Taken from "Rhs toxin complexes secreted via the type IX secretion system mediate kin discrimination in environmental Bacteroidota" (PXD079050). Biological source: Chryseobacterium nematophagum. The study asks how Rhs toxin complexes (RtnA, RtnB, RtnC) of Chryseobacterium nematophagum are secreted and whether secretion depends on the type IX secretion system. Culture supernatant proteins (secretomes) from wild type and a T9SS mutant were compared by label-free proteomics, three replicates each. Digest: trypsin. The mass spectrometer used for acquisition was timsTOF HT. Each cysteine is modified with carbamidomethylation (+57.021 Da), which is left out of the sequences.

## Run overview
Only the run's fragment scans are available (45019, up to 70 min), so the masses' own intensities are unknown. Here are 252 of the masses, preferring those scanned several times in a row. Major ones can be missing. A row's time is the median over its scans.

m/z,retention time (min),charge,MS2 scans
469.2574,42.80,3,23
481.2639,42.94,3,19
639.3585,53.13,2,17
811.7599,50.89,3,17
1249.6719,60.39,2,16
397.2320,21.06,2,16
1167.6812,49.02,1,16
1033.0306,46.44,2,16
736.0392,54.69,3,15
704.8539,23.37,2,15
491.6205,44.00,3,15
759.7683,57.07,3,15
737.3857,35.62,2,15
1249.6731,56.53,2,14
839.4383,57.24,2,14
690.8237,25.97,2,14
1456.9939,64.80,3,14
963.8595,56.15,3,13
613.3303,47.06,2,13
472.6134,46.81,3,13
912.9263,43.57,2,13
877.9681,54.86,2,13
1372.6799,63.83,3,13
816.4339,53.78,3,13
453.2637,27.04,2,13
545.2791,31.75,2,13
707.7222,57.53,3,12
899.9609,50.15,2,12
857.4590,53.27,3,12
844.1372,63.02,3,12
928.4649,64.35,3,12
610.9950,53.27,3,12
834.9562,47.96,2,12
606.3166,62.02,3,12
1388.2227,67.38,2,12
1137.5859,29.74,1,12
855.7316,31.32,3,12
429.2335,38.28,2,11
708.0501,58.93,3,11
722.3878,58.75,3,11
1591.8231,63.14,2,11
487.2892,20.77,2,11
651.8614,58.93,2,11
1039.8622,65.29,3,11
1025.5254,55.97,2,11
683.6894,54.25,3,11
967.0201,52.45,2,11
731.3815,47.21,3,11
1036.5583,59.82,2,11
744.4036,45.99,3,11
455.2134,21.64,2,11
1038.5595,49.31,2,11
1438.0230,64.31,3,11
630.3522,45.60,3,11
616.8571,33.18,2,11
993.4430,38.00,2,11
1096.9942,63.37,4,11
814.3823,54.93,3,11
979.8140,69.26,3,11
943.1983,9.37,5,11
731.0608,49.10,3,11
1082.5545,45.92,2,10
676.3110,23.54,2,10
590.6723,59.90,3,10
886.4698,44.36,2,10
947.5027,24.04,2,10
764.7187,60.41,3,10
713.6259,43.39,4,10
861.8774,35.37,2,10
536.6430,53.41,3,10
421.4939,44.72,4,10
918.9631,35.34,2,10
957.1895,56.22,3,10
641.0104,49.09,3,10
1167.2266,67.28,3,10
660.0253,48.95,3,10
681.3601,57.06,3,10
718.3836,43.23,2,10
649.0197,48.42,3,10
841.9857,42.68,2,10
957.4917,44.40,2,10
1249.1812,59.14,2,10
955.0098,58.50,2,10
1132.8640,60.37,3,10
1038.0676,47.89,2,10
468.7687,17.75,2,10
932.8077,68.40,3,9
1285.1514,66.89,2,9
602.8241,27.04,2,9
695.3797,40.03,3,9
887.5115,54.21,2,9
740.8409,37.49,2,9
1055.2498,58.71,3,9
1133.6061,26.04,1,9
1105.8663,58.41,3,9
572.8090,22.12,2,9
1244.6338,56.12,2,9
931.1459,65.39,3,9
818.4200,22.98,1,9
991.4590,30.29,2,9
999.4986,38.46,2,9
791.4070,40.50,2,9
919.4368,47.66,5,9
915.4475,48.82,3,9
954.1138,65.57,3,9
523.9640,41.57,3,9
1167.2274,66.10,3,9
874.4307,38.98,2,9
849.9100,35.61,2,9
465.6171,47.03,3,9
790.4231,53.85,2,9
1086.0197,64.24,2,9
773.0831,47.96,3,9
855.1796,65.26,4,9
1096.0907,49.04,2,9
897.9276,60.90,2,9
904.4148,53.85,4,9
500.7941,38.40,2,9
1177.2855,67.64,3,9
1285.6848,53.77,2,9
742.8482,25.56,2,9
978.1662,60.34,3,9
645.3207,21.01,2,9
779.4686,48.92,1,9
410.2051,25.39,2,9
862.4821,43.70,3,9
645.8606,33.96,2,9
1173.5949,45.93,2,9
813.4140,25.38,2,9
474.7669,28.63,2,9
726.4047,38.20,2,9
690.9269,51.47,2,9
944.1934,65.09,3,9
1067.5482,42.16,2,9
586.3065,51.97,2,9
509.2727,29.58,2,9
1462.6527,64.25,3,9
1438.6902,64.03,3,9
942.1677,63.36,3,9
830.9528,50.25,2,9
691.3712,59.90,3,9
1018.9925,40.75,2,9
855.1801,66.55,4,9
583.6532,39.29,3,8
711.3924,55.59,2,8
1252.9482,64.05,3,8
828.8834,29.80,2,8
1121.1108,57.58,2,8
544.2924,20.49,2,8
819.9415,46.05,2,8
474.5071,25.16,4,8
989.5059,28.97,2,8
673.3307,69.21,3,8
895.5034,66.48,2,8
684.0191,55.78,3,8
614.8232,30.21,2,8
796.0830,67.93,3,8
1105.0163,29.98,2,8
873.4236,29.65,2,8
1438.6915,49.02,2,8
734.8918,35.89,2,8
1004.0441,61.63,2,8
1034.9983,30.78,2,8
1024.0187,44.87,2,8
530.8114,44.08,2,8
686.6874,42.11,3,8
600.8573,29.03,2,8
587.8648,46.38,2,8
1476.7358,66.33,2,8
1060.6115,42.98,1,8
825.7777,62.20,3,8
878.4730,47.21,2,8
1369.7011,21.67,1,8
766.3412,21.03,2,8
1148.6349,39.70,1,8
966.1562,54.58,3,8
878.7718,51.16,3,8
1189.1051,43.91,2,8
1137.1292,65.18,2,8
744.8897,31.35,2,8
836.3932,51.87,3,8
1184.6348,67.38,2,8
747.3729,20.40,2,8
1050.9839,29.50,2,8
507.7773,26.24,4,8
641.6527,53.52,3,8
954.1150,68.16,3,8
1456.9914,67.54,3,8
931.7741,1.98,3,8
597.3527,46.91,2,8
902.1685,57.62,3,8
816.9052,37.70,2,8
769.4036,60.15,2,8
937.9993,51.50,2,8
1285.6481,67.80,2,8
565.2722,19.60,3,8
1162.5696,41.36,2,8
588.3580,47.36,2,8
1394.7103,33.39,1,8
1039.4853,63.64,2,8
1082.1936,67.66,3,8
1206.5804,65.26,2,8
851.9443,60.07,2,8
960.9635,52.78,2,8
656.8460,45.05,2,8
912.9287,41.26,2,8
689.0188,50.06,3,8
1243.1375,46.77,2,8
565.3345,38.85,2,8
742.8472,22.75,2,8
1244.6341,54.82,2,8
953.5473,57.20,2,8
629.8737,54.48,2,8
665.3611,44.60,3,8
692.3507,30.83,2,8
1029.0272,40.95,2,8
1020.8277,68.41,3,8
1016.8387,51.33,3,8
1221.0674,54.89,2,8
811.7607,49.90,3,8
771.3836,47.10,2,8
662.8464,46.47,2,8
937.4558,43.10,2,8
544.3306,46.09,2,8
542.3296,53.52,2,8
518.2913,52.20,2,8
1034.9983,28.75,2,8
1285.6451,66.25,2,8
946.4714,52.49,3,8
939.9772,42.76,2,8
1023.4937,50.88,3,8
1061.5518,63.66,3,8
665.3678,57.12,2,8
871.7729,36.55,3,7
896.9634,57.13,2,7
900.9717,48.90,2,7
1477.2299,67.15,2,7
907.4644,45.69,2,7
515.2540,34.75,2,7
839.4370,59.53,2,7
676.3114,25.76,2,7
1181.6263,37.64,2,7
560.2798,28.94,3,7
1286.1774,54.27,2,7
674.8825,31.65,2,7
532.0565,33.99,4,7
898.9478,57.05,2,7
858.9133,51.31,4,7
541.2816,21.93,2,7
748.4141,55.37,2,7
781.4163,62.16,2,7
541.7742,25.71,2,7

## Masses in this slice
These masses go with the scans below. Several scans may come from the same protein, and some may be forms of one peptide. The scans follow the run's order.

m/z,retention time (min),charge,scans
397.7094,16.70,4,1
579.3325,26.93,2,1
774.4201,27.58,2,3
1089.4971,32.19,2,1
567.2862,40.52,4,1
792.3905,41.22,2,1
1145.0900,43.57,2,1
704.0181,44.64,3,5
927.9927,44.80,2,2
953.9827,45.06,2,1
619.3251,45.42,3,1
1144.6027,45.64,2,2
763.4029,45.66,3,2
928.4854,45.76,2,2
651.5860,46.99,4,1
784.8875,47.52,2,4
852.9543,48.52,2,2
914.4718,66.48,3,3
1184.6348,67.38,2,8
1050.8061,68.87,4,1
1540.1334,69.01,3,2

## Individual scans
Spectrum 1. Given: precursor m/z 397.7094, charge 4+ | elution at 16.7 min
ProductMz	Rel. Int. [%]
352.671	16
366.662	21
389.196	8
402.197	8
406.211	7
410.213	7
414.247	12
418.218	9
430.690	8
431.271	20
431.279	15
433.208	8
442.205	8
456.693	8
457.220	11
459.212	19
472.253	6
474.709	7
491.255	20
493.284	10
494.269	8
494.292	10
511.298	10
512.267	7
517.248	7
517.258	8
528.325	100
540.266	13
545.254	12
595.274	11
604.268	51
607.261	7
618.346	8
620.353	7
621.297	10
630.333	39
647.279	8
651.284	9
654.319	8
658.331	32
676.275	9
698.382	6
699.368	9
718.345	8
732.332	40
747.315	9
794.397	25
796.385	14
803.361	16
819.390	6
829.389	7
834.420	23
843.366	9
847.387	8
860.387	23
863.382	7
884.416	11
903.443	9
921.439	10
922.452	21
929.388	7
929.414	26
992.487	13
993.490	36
Interpreted peaks:
- y3, 431.271
- y4, 528.325
- b4, 604.268
- b5, 732.332
- b5++, 366.662
- b6, 803.361
- b7, 860.387
- b7++, 430.690
- y3-NH3, 414.247
- y4-NH3, 511.298
- b4-CH4SO, 540.266
- b7-CH4SO, 796.385
- b7-NH3, 843.366
- b8-H2O, 929.414
Candidate: M[Oxidation]RYHQAGSIPQKR
P(correct): 0.98
Protein: Homogentisate 1,2-dioxygenase (D1632_15070, A0A3M7L9I7)

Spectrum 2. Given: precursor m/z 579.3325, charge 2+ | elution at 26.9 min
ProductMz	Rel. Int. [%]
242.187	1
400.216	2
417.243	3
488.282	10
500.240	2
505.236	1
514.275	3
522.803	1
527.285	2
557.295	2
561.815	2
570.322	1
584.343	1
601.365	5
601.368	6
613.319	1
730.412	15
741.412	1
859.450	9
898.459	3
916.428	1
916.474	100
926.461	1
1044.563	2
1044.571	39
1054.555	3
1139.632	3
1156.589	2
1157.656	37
Interpreted peaks:
- y3, 417.243
- y4, 488.282
- y5, 601.368
- y6, 730.412
- y7, 859.450
- y8, 916.474
- y9, 1044.571
- b2, 242.187
- b5, 557.295
- b7, 741.412
- y3-NH3, 400.216
- y5-NH3, 584.343
- y8-H2O, 898.459
- y9-NH3++, 514.275
- precursor-H2O++, 570.322
- precursor, 1157.656
Candidate: LKGEELALER
P(correct): 0.99
Protein: dTDP-4-dehydrorhamnose reductase (rfbD, A0A3M7LDA4)

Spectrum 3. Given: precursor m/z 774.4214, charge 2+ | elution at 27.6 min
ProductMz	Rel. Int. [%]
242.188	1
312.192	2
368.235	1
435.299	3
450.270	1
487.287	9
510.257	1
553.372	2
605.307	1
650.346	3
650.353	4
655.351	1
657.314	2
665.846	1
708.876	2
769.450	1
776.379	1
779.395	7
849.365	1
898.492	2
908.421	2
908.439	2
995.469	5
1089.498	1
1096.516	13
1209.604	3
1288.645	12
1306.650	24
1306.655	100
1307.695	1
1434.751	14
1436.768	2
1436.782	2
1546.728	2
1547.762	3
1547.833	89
Interpreted peaks:
- y5, 487.287
- y6, 650.353
- y7, 779.395
- y8, 908.439
- y9, 995.469
- y10, 1096.516
- y11, 1209.604
- y11++, 605.307
- y12, 1306.650
- y13, 1434.751
- b2, 242.188
- b5, 553.372
- b7, 769.450
- b8, 898.492
- b12++, 665.846
- y12-H2O, 1288.645
- y13-H2O++, 708.876
- b4-NH3, 435.299
- precursor, 1547.833
- internal PLT, 312.192
- internal PLTSEE, 657.314
Candidate: LKPLTSEEYPTAAK
P(correct): 0.99
Protein: dTDP-4-dehydrorhamnose reductase (rfbD, A0A3M7LDA4)

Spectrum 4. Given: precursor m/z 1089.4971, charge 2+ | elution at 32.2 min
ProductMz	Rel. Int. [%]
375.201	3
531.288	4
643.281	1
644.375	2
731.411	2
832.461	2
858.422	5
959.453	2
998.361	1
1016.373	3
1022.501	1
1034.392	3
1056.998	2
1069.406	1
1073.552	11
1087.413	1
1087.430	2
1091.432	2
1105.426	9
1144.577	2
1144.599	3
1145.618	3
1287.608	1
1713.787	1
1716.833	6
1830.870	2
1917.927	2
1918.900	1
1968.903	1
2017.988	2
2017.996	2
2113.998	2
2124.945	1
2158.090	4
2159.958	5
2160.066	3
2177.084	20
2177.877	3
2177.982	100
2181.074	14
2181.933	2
Interpreted peaks:
- y3, 375.201
- y5, 531.288
- y6, 644.375
- y7, 731.411
- y8, 832.461
- y11, 1073.552
- y12, 1144.599
- y17++, 858.422
- y18, 1830.870
- y19, 1917.927
- y19++, 959.453
- b9, 1034.392
- b10, 1105.426
- b9-H2O, 1016.373
- b10-H2O, 1087.413
- precursor, 2177.982
Candidate: EMSDPNM[Oxidation]NVAPGSTSLGVEAR
P(correct): 0.99
Protein: HmuY protein (D1632_13140, A0A3M7L735)

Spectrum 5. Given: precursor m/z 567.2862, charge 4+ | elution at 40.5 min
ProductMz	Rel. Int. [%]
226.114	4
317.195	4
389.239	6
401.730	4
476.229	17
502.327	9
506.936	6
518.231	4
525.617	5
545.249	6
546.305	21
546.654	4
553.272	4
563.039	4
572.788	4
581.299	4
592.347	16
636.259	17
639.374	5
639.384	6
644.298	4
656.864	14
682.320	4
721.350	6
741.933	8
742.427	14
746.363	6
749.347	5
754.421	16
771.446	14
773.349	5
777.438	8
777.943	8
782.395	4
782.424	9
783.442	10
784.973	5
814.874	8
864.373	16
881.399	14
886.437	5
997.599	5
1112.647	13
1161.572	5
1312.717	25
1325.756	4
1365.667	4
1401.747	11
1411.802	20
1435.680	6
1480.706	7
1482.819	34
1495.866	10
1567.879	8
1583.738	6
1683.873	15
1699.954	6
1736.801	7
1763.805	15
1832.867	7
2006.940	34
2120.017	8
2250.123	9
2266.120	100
Interpreted peaks:
- y3, 389.239
- y4, 502.327
- y5, 639.384
- y6++, 401.730
- y9, 1161.572
- y9++, 581.299
- b4, 476.229
- b5, 636.259
- b6, 749.347
- b7, 864.373
- b9++, 553.272
- b11++, 682.320
- b16, 2006.940
- b17, 2120.017
- y9-NH3++, 572.788
- a3, 317.195
- a6, 721.350
- precursor-NH3++++, 563.039
- precursor, 2266.120
Candidate: RSTMCLDKIEETYHIELK
P(correct): 0.99
Protein: dTDP-4-dehydrorhamnose reductase (rfbD, A0A3M7LDA4)

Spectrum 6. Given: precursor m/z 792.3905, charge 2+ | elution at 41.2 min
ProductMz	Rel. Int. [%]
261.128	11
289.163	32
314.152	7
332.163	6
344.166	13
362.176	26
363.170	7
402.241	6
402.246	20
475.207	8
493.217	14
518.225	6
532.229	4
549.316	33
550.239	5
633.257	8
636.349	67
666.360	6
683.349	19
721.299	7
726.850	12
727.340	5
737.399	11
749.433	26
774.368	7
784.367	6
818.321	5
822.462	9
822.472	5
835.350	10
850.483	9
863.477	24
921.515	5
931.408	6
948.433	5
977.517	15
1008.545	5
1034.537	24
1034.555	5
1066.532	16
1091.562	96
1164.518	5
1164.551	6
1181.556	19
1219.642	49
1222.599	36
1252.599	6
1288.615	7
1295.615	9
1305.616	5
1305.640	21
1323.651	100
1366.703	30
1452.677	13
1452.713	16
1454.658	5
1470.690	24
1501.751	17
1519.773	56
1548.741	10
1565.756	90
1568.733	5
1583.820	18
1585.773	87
Interpreted peaks:
- y3, 289.163
- y4, 402.246
- y5, 549.316
- y6, 636.349
- y7, 749.433
- y8, 863.477
- y9, 977.517
- y10, 1034.537
- y11, 1091.562
- y12, 1222.599
- y13, 1323.651
- y14, 1470.690
- b2, 261.128
- b3, 362.176
- b4, 493.217
- b5, 550.239
- b7, 721.299
- b8, 835.350
- b9, 948.433
- b12, 1295.615
- y13-H2O, 1305.640
- y14-H2O, 1452.677
- y14-NH3++, 727.340
- b3-H2O, 344.166
- b4-H2O, 475.207
- b5-H2O, 532.229
- b8-NH3, 818.321
- b9-NH3, 931.408
- b11-H2O, 1164.518
Candidate: LM[Oxidation]TMGGNNLSFIGGR
P(correct): 0.99
Protein: Fibrobacter succinogenes major paralogous domain-containing protein (D1632_14990, A0A3M7L8D6)
Likely also present: SQFPNSAIATINYR [z=2] - b3 363.170, y5 666.360, y6 737.399, y7 850.483, y8 921.515, y9 1008.545, y11 1219.642

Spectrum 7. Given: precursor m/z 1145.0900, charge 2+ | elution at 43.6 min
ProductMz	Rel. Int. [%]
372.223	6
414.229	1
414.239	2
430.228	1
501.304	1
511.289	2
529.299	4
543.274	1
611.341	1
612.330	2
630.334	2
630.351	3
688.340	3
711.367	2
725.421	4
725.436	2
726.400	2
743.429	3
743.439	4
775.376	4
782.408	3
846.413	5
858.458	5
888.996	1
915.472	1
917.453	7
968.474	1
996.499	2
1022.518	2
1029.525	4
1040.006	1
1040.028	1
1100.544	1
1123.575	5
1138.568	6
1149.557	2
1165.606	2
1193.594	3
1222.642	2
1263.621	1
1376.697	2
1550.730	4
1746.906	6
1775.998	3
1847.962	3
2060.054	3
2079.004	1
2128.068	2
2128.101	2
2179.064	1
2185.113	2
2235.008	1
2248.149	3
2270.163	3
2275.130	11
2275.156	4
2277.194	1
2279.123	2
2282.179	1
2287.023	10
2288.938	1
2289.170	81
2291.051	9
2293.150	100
Interpreted peaks:
- y9, 1022.518
- y10, 1123.575
- y11, 1222.642
- y17, 1746.906
- y18, 1847.962
- b6, 543.274
- b8, 711.367
- b9, 782.408
- b11, 968.474
- y18-H2O++, 915.472
- y22-H2O++, 1100.544
- precursor, 2289.170
Candidate: AAEGITPAAGEVVTYNSVLAQ[Deamidated]AR
P(correct): 0.50
Next best: AAEGITPAAGEVVTYN[Deamidated]SVLAQAR 0.35; something else 0.15
Protein: RagB/SusD family nutrient uptake outer membrane protein (D1632_03600, A0A3M7LG37)

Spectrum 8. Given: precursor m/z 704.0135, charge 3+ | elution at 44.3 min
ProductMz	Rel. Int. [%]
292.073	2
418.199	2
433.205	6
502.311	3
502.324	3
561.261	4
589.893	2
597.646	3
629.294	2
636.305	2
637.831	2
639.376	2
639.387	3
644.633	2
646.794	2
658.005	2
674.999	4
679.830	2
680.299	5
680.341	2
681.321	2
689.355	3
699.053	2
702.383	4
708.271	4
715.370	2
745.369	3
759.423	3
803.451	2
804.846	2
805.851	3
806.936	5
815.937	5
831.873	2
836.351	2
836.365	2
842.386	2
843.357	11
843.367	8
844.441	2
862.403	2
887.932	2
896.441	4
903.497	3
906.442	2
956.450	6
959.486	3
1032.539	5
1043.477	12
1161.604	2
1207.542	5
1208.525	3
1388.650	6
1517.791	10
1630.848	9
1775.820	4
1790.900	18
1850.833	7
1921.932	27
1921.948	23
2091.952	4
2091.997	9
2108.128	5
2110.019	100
Relative to scan 5, the neutral mass is about 156.10 Da lighter. Recurring here: that scan's y4 and y5. Shifted by that mass: scan 5's b7 to 708.271 (b6 here), b16 to 1850.833 (b15 here).
Interpreted peaks:
- y4, 502.324
- y5, 639.387
- y7, 903.497
- y8, 1032.539
- y10++, 637.831
- y12, 1517.791
- y13, 1630.848
- y13++, 815.937
- y14, 1790.900
- y15, 1921.932
- y16+++, 674.999
- b6, 708.271
- b7, 836.365
- b10, 1207.542
- b13++, 804.846
- b15, 1850.833
- y13-H2O++, 806.936
- precursor, 2110.019
Candidate: STMCLDKIEETYHIELK
P(correct): 0.99
Protein: dTDP-4-dehydrorhamnose reductase (rfbD, A0A3M7LDA4)

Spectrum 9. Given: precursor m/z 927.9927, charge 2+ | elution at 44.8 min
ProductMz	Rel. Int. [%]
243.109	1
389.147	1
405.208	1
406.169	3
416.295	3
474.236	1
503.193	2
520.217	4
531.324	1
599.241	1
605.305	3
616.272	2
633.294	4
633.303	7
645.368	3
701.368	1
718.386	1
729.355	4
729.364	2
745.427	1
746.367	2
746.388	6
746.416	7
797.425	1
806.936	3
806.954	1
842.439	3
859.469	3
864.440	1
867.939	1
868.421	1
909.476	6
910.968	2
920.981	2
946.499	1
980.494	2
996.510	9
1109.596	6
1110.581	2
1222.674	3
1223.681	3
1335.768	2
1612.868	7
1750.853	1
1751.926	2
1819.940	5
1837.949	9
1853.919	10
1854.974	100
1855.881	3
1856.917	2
Interpreted peaks:
- y3, 416.295
- y4, 531.324
- y5, 645.368
- y6, 746.416
- y7, 909.476
- y8, 996.510
- y9, 1109.596
- y10, 1222.674
- y11, 1335.768
- y13, 1612.868
- y13++, 806.936
- b2, 243.109
- b3, 406.169
- b4, 520.217
- b5, 633.303
- b6, 746.388
- b7, 859.469
- b8, 946.499
- b3-NH3, 389.147
- b4-NH3, 503.193
- b5-NH3, 616.272
- b6-NH3, 729.355
- b7-NH3, 842.439
- a5, 605.305
- a6, 718.386
- precursor, 1854.974
- y10 M+1, 1223.681
Candidate: NQYNILLSYTNDIRK
P(correct): 0.50
Next best: NQYNLLLSYTNDIRK 0.50
Protein: RagB/SusD family nutrient uptake outer membrane protein (D1632_03600, A0A3M7LG37)

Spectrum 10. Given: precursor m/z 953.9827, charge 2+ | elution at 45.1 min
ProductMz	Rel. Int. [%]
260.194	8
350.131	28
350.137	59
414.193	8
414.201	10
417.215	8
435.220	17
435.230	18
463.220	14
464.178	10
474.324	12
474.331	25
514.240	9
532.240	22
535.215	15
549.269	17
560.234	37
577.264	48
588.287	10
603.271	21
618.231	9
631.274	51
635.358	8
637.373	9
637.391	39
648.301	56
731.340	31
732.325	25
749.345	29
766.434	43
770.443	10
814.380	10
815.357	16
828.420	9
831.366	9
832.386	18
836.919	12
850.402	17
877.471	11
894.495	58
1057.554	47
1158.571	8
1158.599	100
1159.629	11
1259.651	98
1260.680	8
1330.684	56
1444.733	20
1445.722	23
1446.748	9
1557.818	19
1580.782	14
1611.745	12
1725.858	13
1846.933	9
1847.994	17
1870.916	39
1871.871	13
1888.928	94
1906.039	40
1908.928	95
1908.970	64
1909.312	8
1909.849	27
Interpreted peaks:
- y2, 260.194
- y4, 474.331
- y5, 637.391
- y6, 766.434
- y7, 894.495
- y8, 1057.554
- y9, 1158.599
- y10, 1259.651
- y11, 1330.684
- y12, 1444.733
- y13, 1557.818
- y14++, 836.919
- b3, 350.137
- b4, 463.220
- b5, 577.264
- b6, 648.301
- b7, 749.345
- b8, 850.402
- y7-NH3, 877.471
- y14-NH3++, 828.420
- y15-H2O, 1725.858
- b5-NH3, 560.234
- b6-NH3, 631.274
- b7-H2O, 731.340
- b7-NH3, 732.325
- b8-H2O, 832.386
- a5, 549.269
- internal ADLN, 414.201
Candidate: YADLNATTYQEYTILK
P(correct): 0.99
Protein: HmuY protein (D1632_13140, A0A3M7L735)

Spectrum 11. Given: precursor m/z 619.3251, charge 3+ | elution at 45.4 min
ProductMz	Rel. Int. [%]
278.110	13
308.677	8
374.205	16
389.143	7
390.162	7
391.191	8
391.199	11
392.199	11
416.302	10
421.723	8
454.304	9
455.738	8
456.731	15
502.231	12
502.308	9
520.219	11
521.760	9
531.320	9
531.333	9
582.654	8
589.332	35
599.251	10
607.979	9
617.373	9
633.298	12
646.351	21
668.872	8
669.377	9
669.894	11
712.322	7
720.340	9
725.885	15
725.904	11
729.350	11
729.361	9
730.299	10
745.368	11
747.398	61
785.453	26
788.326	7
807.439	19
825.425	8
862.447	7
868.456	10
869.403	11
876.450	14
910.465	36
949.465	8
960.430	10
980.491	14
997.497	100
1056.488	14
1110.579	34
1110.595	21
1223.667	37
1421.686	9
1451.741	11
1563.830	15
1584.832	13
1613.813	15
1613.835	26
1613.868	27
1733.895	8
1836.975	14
Interpreted peaks:
- y3, 416.302
- y4, 531.320
- y5, 646.351
- y6, 747.398
- y6++, 374.205
- y7, 910.465
- y7++, 455.738
- y8, 997.497
- y9, 1110.579
- y10, 1223.667
- y11++, 668.872
- y12++, 725.904
- y13, 1613.868
- y13++, 807.439
- b4, 520.219
- b5, 633.298
- y14-H2O++, 862.447
- b3-NH3, 389.143
- b6-NH3, 729.361
- internal YNL, 391.199
- internal NLLL, 454.304
- y11++ M+1, 669.377
Candidate: NQYNLLLSYTN[Deamidated]DIRK
P(correct): 0.80
Next best: NQYNILLSYTN[Deamidated]DIRK 0.20
Protein: RagB/SusD family nutrient uptake outer membrane protein (D1632_03600, A0A3M7LG37)

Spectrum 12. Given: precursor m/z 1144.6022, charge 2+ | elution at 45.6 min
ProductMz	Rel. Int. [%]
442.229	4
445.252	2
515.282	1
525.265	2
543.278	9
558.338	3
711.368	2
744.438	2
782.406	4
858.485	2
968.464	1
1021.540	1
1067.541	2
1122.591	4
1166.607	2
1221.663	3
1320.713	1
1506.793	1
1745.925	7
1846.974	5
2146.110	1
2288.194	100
Interpreted peaks:
- y4, 445.252
- y5, 558.338
- y7, 744.438
- y8, 858.485
- y9, 1021.540
- y10, 1122.591
- y11, 1221.663
- y14, 1506.793
- y17, 1745.925
- y18, 1846.974
- y21, 2146.110
- b5, 442.229
- b6, 543.278
- b8, 711.368
- b9, 782.406
- b11, 968.464
- b12, 1067.541
- b13, 1166.607
- b6-H2O, 525.265
- a6, 515.282
- precursor, 2288.194
Candidate: AAEGITPAAGEVVTYNSVLAQAR
P(correct): 0.99
Protein: RagB/SusD family nutrient uptake outer membrane protein (D1632_03600, A0A3M7LG37)

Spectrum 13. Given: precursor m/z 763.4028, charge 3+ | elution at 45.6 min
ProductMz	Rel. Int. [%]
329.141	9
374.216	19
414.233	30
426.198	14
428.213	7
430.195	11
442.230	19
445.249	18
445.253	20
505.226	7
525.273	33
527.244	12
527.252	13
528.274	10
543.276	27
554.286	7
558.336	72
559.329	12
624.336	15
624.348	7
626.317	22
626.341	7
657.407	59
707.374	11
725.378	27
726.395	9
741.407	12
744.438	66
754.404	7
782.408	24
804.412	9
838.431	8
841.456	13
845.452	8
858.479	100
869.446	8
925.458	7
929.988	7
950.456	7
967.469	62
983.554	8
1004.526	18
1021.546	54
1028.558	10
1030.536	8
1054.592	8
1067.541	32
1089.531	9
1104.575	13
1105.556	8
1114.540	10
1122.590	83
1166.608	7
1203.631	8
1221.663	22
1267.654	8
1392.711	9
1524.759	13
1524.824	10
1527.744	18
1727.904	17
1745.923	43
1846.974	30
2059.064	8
Same neutral mass as scan 12, in a different charge state and at about the same time. Recurring here: scan 12's y5, y7, y8, y9, y10, y11, y17 and y18.
Interpreted peaks:
- y3, 374.216
- y4, 445.253
- y5, 558.336
- y6, 657.407
- y7, 744.438
- y8, 858.479
- y9, 1021.546
- y10, 1122.590
- y11, 1221.663
- y17, 1745.923
- y18, 1846.974
- b4, 329.141
- b5, 442.230
- b6, 543.276
- b9, 782.408
- b12, 1067.541
- b13, 1166.608
- b14, 1267.654
- y8-NH3, 841.456
- y9-NH3, 1004.526
- y10-H2O, 1104.575
- y10-NH3, 1105.556
- y17-H2O, 1727.904
- b6-H2O, 525.273
- b11-H2O, 950.456
- b16-NH3, 1527.744
- a5, 414.233
- internal PAAGE, 426.198
Candidate: AAEGITPAAGEVVTYNSVLAQAR
P(correct): 0.99
Protein: RagB/SusD family nutrient uptake outer membrane protein (D1632_03600, A0A3M7LG37)

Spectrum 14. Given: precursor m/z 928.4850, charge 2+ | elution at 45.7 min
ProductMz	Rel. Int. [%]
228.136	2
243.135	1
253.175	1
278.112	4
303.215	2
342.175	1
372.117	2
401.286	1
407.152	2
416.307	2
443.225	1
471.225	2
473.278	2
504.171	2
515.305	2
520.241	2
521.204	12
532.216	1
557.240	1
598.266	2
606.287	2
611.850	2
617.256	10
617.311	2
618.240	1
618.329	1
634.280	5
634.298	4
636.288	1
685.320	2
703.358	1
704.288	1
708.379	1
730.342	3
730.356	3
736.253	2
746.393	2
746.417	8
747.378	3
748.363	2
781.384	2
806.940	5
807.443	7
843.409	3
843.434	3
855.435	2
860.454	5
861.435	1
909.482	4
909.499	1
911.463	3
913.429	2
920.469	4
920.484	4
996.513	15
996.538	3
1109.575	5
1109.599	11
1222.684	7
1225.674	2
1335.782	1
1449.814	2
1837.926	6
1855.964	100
Interpreted peaks:
- y2, 303.215
- y6, 746.417
- y7, 909.482
- y8, 996.513
- y9, 1109.599
- y10, 1222.684
- y10++, 611.850
- y11, 1335.782
- y12, 1449.814
- y13++, 806.940
- b3, 407.152
- b4, 521.204
- b5, 634.280
- b6, 747.378
- b7, 860.454
- b14++, 855.435
- b4-NH3, 504.171
- b5-NH3, 617.256
- b6-NH3, 730.342
- b7-NH3, 843.434
- a5, 606.287
- precursor, 1855.964
- internal Q[Deamidated]YNI, 520.241
- y13++ M+1, 807.443
Candidate: NQ[Deamidated]YNILLSYTNDIRK
P(correct): 0.60
Next best: N[Deamidated]QYNLLLSYTNDIRK 0.30; N[Deamidated]QYNILLSYTNDIRK 0.05
Protein: RagB/SusD family nutrient uptake outer membrane protein (D1632_03600, A0A3M7LG37)

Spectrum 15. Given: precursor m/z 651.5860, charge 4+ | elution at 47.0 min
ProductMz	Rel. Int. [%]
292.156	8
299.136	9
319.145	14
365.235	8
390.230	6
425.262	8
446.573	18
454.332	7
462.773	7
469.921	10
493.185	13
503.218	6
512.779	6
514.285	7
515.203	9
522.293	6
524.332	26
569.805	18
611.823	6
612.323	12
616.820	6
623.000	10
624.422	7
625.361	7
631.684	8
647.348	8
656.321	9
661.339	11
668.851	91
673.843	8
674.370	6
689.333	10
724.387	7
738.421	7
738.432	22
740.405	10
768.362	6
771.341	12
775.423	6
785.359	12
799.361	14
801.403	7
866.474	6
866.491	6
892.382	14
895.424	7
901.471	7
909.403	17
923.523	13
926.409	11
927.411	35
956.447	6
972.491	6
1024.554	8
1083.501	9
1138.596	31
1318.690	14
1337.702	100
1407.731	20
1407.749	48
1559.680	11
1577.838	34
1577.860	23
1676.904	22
Interpreted peaks:
- y3, 425.262
- y4, 524.332
- y6, 738.421
- y7, 866.491
- y9, 1024.554
- y9++, 512.779
- y10, 1138.596
- y10++, 569.805
- y12++, 668.851
- y13, 1407.731
- y13+++, 469.921
- y15, 1577.838
- y16, 1676.904
- b8, 927.411
- b10, 1083.501
- y11-NH3++, 611.823
- y12-H2O, 1318.690
- b8-H2O, 909.403
Candidate: FTSVFTDEVGIAPTNTGQDVVLHR
P(correct): 0.99
Protein: RagB/SusD family nutrient uptake outer membrane protein (D1632_03600, A0A3M7LG37)

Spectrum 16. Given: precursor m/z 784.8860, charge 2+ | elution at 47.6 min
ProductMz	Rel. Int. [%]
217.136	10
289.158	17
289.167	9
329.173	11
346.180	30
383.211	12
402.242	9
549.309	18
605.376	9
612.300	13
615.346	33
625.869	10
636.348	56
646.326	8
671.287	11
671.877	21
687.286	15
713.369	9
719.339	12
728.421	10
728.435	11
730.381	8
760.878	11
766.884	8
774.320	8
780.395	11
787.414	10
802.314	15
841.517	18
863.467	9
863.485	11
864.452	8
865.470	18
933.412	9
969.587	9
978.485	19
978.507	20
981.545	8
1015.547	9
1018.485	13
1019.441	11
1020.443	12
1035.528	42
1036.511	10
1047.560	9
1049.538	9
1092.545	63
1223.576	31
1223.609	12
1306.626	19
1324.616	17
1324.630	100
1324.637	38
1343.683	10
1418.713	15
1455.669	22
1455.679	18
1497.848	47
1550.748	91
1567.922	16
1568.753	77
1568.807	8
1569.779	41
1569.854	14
Compared with scan 6, this peptide measures about 15.01 Da lighter. The peaks in common include scan 6's y3, y4, y5 and y6. Shifted by that mass: that scan's b9 to 933.412, y14 to 1455.669.
Interpreted peaks:
- y3, 289.158
- y4, 402.242
- y5, 549.309
- y6, 636.348
- y8, 864.452
- y9, 978.507
- y10, 1035.528
- y11, 1092.545
- y12, 1223.576
- y12++, 612.300
- y13, 1324.630
- y14, 1455.669
- b3, 346.180
- b9, 933.412
- b10, 1020.443
- y10-NH3, 1018.485
- y13-H2O, 1306.626
- y14-H2O++, 719.339
- b7-H2O, 687.286
- b8-H2O, 802.314
- a2, 217.136
- precursor, 1568.753
Candidate: LMTMGGNN[Deamidated]LSFIGGR
P(correct): 0.60
Next best: LMTMGGN[Deamidated]NLSFIGGR 0.35
Protein: Fibrobacter succinogenes major paralogous domain-containing protein (D1632_14990, A0A3M7L8D6)

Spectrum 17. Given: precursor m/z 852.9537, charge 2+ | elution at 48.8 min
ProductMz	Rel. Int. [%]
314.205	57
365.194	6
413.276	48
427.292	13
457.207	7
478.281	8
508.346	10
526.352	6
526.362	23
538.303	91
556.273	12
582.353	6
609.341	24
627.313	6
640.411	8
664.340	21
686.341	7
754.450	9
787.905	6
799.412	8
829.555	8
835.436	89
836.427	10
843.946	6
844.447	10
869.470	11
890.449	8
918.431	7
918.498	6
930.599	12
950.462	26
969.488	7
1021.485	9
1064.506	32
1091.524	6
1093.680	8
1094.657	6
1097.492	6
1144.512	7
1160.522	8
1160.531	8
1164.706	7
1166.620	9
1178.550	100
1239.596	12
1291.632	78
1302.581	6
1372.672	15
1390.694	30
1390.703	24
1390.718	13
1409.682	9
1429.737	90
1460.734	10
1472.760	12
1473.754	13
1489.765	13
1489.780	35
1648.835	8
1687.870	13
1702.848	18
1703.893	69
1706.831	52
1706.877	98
Interpreted peaks: no assignments
Candidate: not identified
Part of the spectrum fits: TIVVINNDPEAPFFK [z=2] - b3 314.205, b4 413.276, b5 526.362, y4 538.303, y5 609.341, b7 754.450, y7 835.436, b8 869.470, y8 950.462, y9 1064.506, y10 1178.550, y11 1291.632, y12 1390.703, y13 1489.765

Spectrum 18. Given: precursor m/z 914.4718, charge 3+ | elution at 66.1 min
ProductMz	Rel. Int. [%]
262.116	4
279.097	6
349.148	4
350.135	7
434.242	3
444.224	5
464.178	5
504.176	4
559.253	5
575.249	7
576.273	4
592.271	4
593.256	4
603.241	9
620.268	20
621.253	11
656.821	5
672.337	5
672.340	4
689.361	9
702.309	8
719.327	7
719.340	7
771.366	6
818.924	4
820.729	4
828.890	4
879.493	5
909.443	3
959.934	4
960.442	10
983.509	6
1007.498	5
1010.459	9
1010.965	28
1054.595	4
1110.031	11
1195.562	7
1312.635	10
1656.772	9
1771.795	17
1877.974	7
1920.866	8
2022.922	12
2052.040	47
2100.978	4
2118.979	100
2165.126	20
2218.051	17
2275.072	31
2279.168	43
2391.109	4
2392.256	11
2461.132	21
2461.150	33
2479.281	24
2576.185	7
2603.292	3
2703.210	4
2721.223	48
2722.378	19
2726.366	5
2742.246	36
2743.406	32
Interpreted peaks: no assignments
Candidate: unidentified
Part of the spectrum fits: YDANGVVTFDTQDTGFVHSSYGMVK [z=3] - b2 279.097, b3 350.135, y4 434.242, b4 464.178, b6 620.268, b7 719.340, y7 771.366, y9 1007.498, y12 1312.635, y15 1656.772, y16 1771.795, y19 2118.979, y20 2218.051, y21 2275.072

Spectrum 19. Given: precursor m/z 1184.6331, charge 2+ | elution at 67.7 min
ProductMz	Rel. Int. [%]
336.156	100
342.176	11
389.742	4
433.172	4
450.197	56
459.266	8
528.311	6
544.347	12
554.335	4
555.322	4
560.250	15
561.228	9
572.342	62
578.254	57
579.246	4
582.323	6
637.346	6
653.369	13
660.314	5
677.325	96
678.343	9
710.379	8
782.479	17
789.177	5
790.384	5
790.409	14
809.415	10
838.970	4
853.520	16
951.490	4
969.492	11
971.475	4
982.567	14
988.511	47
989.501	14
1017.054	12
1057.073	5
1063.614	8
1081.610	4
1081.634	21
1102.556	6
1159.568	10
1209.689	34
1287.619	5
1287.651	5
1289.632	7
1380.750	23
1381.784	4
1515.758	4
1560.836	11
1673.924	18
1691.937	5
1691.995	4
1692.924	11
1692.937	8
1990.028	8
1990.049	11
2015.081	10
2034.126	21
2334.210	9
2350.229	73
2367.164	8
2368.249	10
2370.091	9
Interpreted peaks:
- y3, 336.156
- y4, 450.197
- y5, 578.254
- y6, 677.325
- y7, 790.409
- y9, 988.511
- y10, 1102.556
- y11, 1159.568
- y12, 1287.619
- y14, 1515.758
- b4, 459.266
- b5, 572.342
- b7, 782.479
- b8, 853.520
- b9, 982.567
- b10, 1081.634
- b11, 1209.689
- b13, 1380.750
- b16, 1691.937
- y4-NH3, 433.172
- y5-NH3, 561.228
- y9-NH3, 971.475
- y19-NH3, 1990.028
- b5-H2O, 554.335
- b10-H2O, 1063.614
- b15-H2O, 1560.836
- b16-H2O, 1673.924
- b19-H2O, 2015.081
- a5, 544.347
- precursor, 2368.249
- internal VQN, 342.176
- b16 M+1, 1692.937
Candidate: FTLPIPLAEVQGNPTIVQNPGY
P(correct): 0.99
Protein: RagB/SusD family nutrient uptake outer membrane protein (D1632_03600, A0A3M7LG37)

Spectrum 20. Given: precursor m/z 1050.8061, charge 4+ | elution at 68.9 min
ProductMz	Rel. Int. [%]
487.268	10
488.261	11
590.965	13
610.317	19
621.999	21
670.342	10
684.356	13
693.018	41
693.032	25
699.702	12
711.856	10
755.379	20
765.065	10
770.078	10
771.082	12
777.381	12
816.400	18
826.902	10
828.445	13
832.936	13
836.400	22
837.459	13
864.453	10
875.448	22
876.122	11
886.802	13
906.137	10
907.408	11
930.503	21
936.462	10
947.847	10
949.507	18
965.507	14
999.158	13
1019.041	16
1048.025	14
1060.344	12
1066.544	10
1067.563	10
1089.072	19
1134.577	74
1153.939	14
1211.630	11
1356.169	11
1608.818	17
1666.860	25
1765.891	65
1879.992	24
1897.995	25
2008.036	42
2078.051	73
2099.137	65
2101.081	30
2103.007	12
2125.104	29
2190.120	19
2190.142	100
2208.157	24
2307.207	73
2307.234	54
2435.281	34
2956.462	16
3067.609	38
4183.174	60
Interpreted peaks:
- y7, 836.400
- y8, 949.507
- y10, 1134.577
- y15, 1666.860
- y16, 1765.891
- b10, 1066.544
- b14++, 755.379
- b15, 1608.818
- b18, 1879.992
- b19, 2008.036
- b20++, 1048.025
- b21, 2208.157
- b22, 2307.207
- b23, 2435.281
- b17-NH3++, 875.448
- b20-NH3, 2078.051
- b21-H2O, 2190.142
Candidate: IPNATNINEVKEADVASLQSIVQVGTFNIANLQYVDSPK
P(correct): 0.90
Protein: HmuY protein (D1632_13140, A0A3M7L735)

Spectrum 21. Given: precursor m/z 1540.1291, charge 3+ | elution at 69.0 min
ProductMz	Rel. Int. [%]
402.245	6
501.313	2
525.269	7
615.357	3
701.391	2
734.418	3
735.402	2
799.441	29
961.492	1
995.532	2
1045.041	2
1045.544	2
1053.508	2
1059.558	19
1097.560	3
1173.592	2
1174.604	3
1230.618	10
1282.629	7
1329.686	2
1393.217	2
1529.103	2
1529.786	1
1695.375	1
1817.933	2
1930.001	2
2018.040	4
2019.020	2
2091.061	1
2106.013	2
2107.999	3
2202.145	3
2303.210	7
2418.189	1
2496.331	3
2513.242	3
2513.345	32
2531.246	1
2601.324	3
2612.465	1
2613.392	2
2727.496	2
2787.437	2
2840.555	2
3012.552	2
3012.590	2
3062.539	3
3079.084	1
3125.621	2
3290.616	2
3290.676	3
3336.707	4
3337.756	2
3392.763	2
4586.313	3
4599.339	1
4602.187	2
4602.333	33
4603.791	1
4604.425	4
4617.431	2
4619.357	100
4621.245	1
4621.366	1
Interpreted peaks: no assignments
Candidate: no reliable match

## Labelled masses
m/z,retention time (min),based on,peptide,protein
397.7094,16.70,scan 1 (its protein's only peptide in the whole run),M[Oxidation]RYHQAGSIPQKR,"Homogentisate 1,2-dioxygenase (A0A3M7L9I7) (rests on one peptide)"
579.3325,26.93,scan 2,LKGEELALER,rfbD
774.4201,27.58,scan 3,LKPLTSEEYPTAAK,rfbD
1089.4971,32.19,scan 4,EMSDPNM[Oxidation]NVAPGSTSLGVEAR,HmuY protein (A0A3M7L735)
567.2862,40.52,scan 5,RSTMCLDKIEETYHIELK,rfbD
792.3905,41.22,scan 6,LM[Oxidation]TMGGNNLSFIGGR,Fibrobacter succinogenes major paralogous domain-containing protein (A0A3M7L8D6)
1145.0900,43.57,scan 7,AAEGITPAAGEVVTYNSVLAQ[Deamidated]AR (site uncertain),RagB/SusD family nutrient uptake outer membrane protein (A0A3M7LG37)
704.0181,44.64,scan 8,STMCLDKIEETYHIELK,rfbD
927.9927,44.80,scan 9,NQYNILLSYTNDIRK (I or L uncertain),RagB/SusD family nutrient uptake outer membrane protein (A0A3M7LG37)
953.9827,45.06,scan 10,YADLNATTYQEYTILK,HmuY protein (A0A3M7L735)
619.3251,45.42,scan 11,NQYNLLLSYTN[Deamidated]DIRK (I or L uncertain),RagB/SusD family nutrient uptake outer membrane protein (A0A3M7LG37)
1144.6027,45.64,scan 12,AAEGITPAAGEVVTYNSVLAQAR,RagB/SusD family nutrient uptake outer membrane protein (A0A3M7LG37)
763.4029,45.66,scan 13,AAEGITPAAGEVVTYNSVLAQAR,RagB/SusD family nutrient uptake outer membrane protein (A0A3M7LG37)
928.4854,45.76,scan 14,NQ[Deamidated]YNILLSYTNDIRK (site uncertain),RagB/SusD family nutrient uptake outer membrane protein (A0A3M7LG37)
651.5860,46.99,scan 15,FTSVFTDEVGIAPTNTGQDVVLHR,RagB/SusD family nutrient uptake outer membrane protein (A0A3M7LG37)
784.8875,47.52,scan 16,LMTMGGNN[Deamidated]LSFIGGR (site uncertain),Fibrobacter succinogenes major paralogous domain-containing protein (A0A3M7L8D6)
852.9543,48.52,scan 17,not assigned,-
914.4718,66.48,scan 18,not assigned,-
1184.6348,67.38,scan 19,FTLPIPLAEVQGNPTIVQNPGY,RagB/SusD family nutrient uptake outer membrane protein (A0A3M7LG37)
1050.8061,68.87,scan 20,IPNATNINEVKEADVASLQSIVQVGTFNIANLQYVDSPK,HmuY protein (A0A3M7L735)
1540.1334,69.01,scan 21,not assigned,-

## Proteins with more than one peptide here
- Scans 2, 3, 5 and 8: 4 peptides of dTDP-4-dehydrorhamnose reductase (rfbD, A0A3M7LDA4). These scans cover residues 133-142, 237-250 and 254-271 of its 286 residues.
- Scans 4, 10 and 20: 3 peptides of HmuY protein (D1632_13140, A0A3M7L735). These scans cover residues 93-131, 161-181 and 199-214 of its 370 residues.
- Scans 7, 9, 11, 12, 13, 14, 15 and 19: 5 peptides of RagB/SusD family nutrient uptake outer membrane protein (D1632_03600, A0A3M7LG37). These scans cover residues 68-91, 121-143, 349-363 and 515-536 of its 536 residues.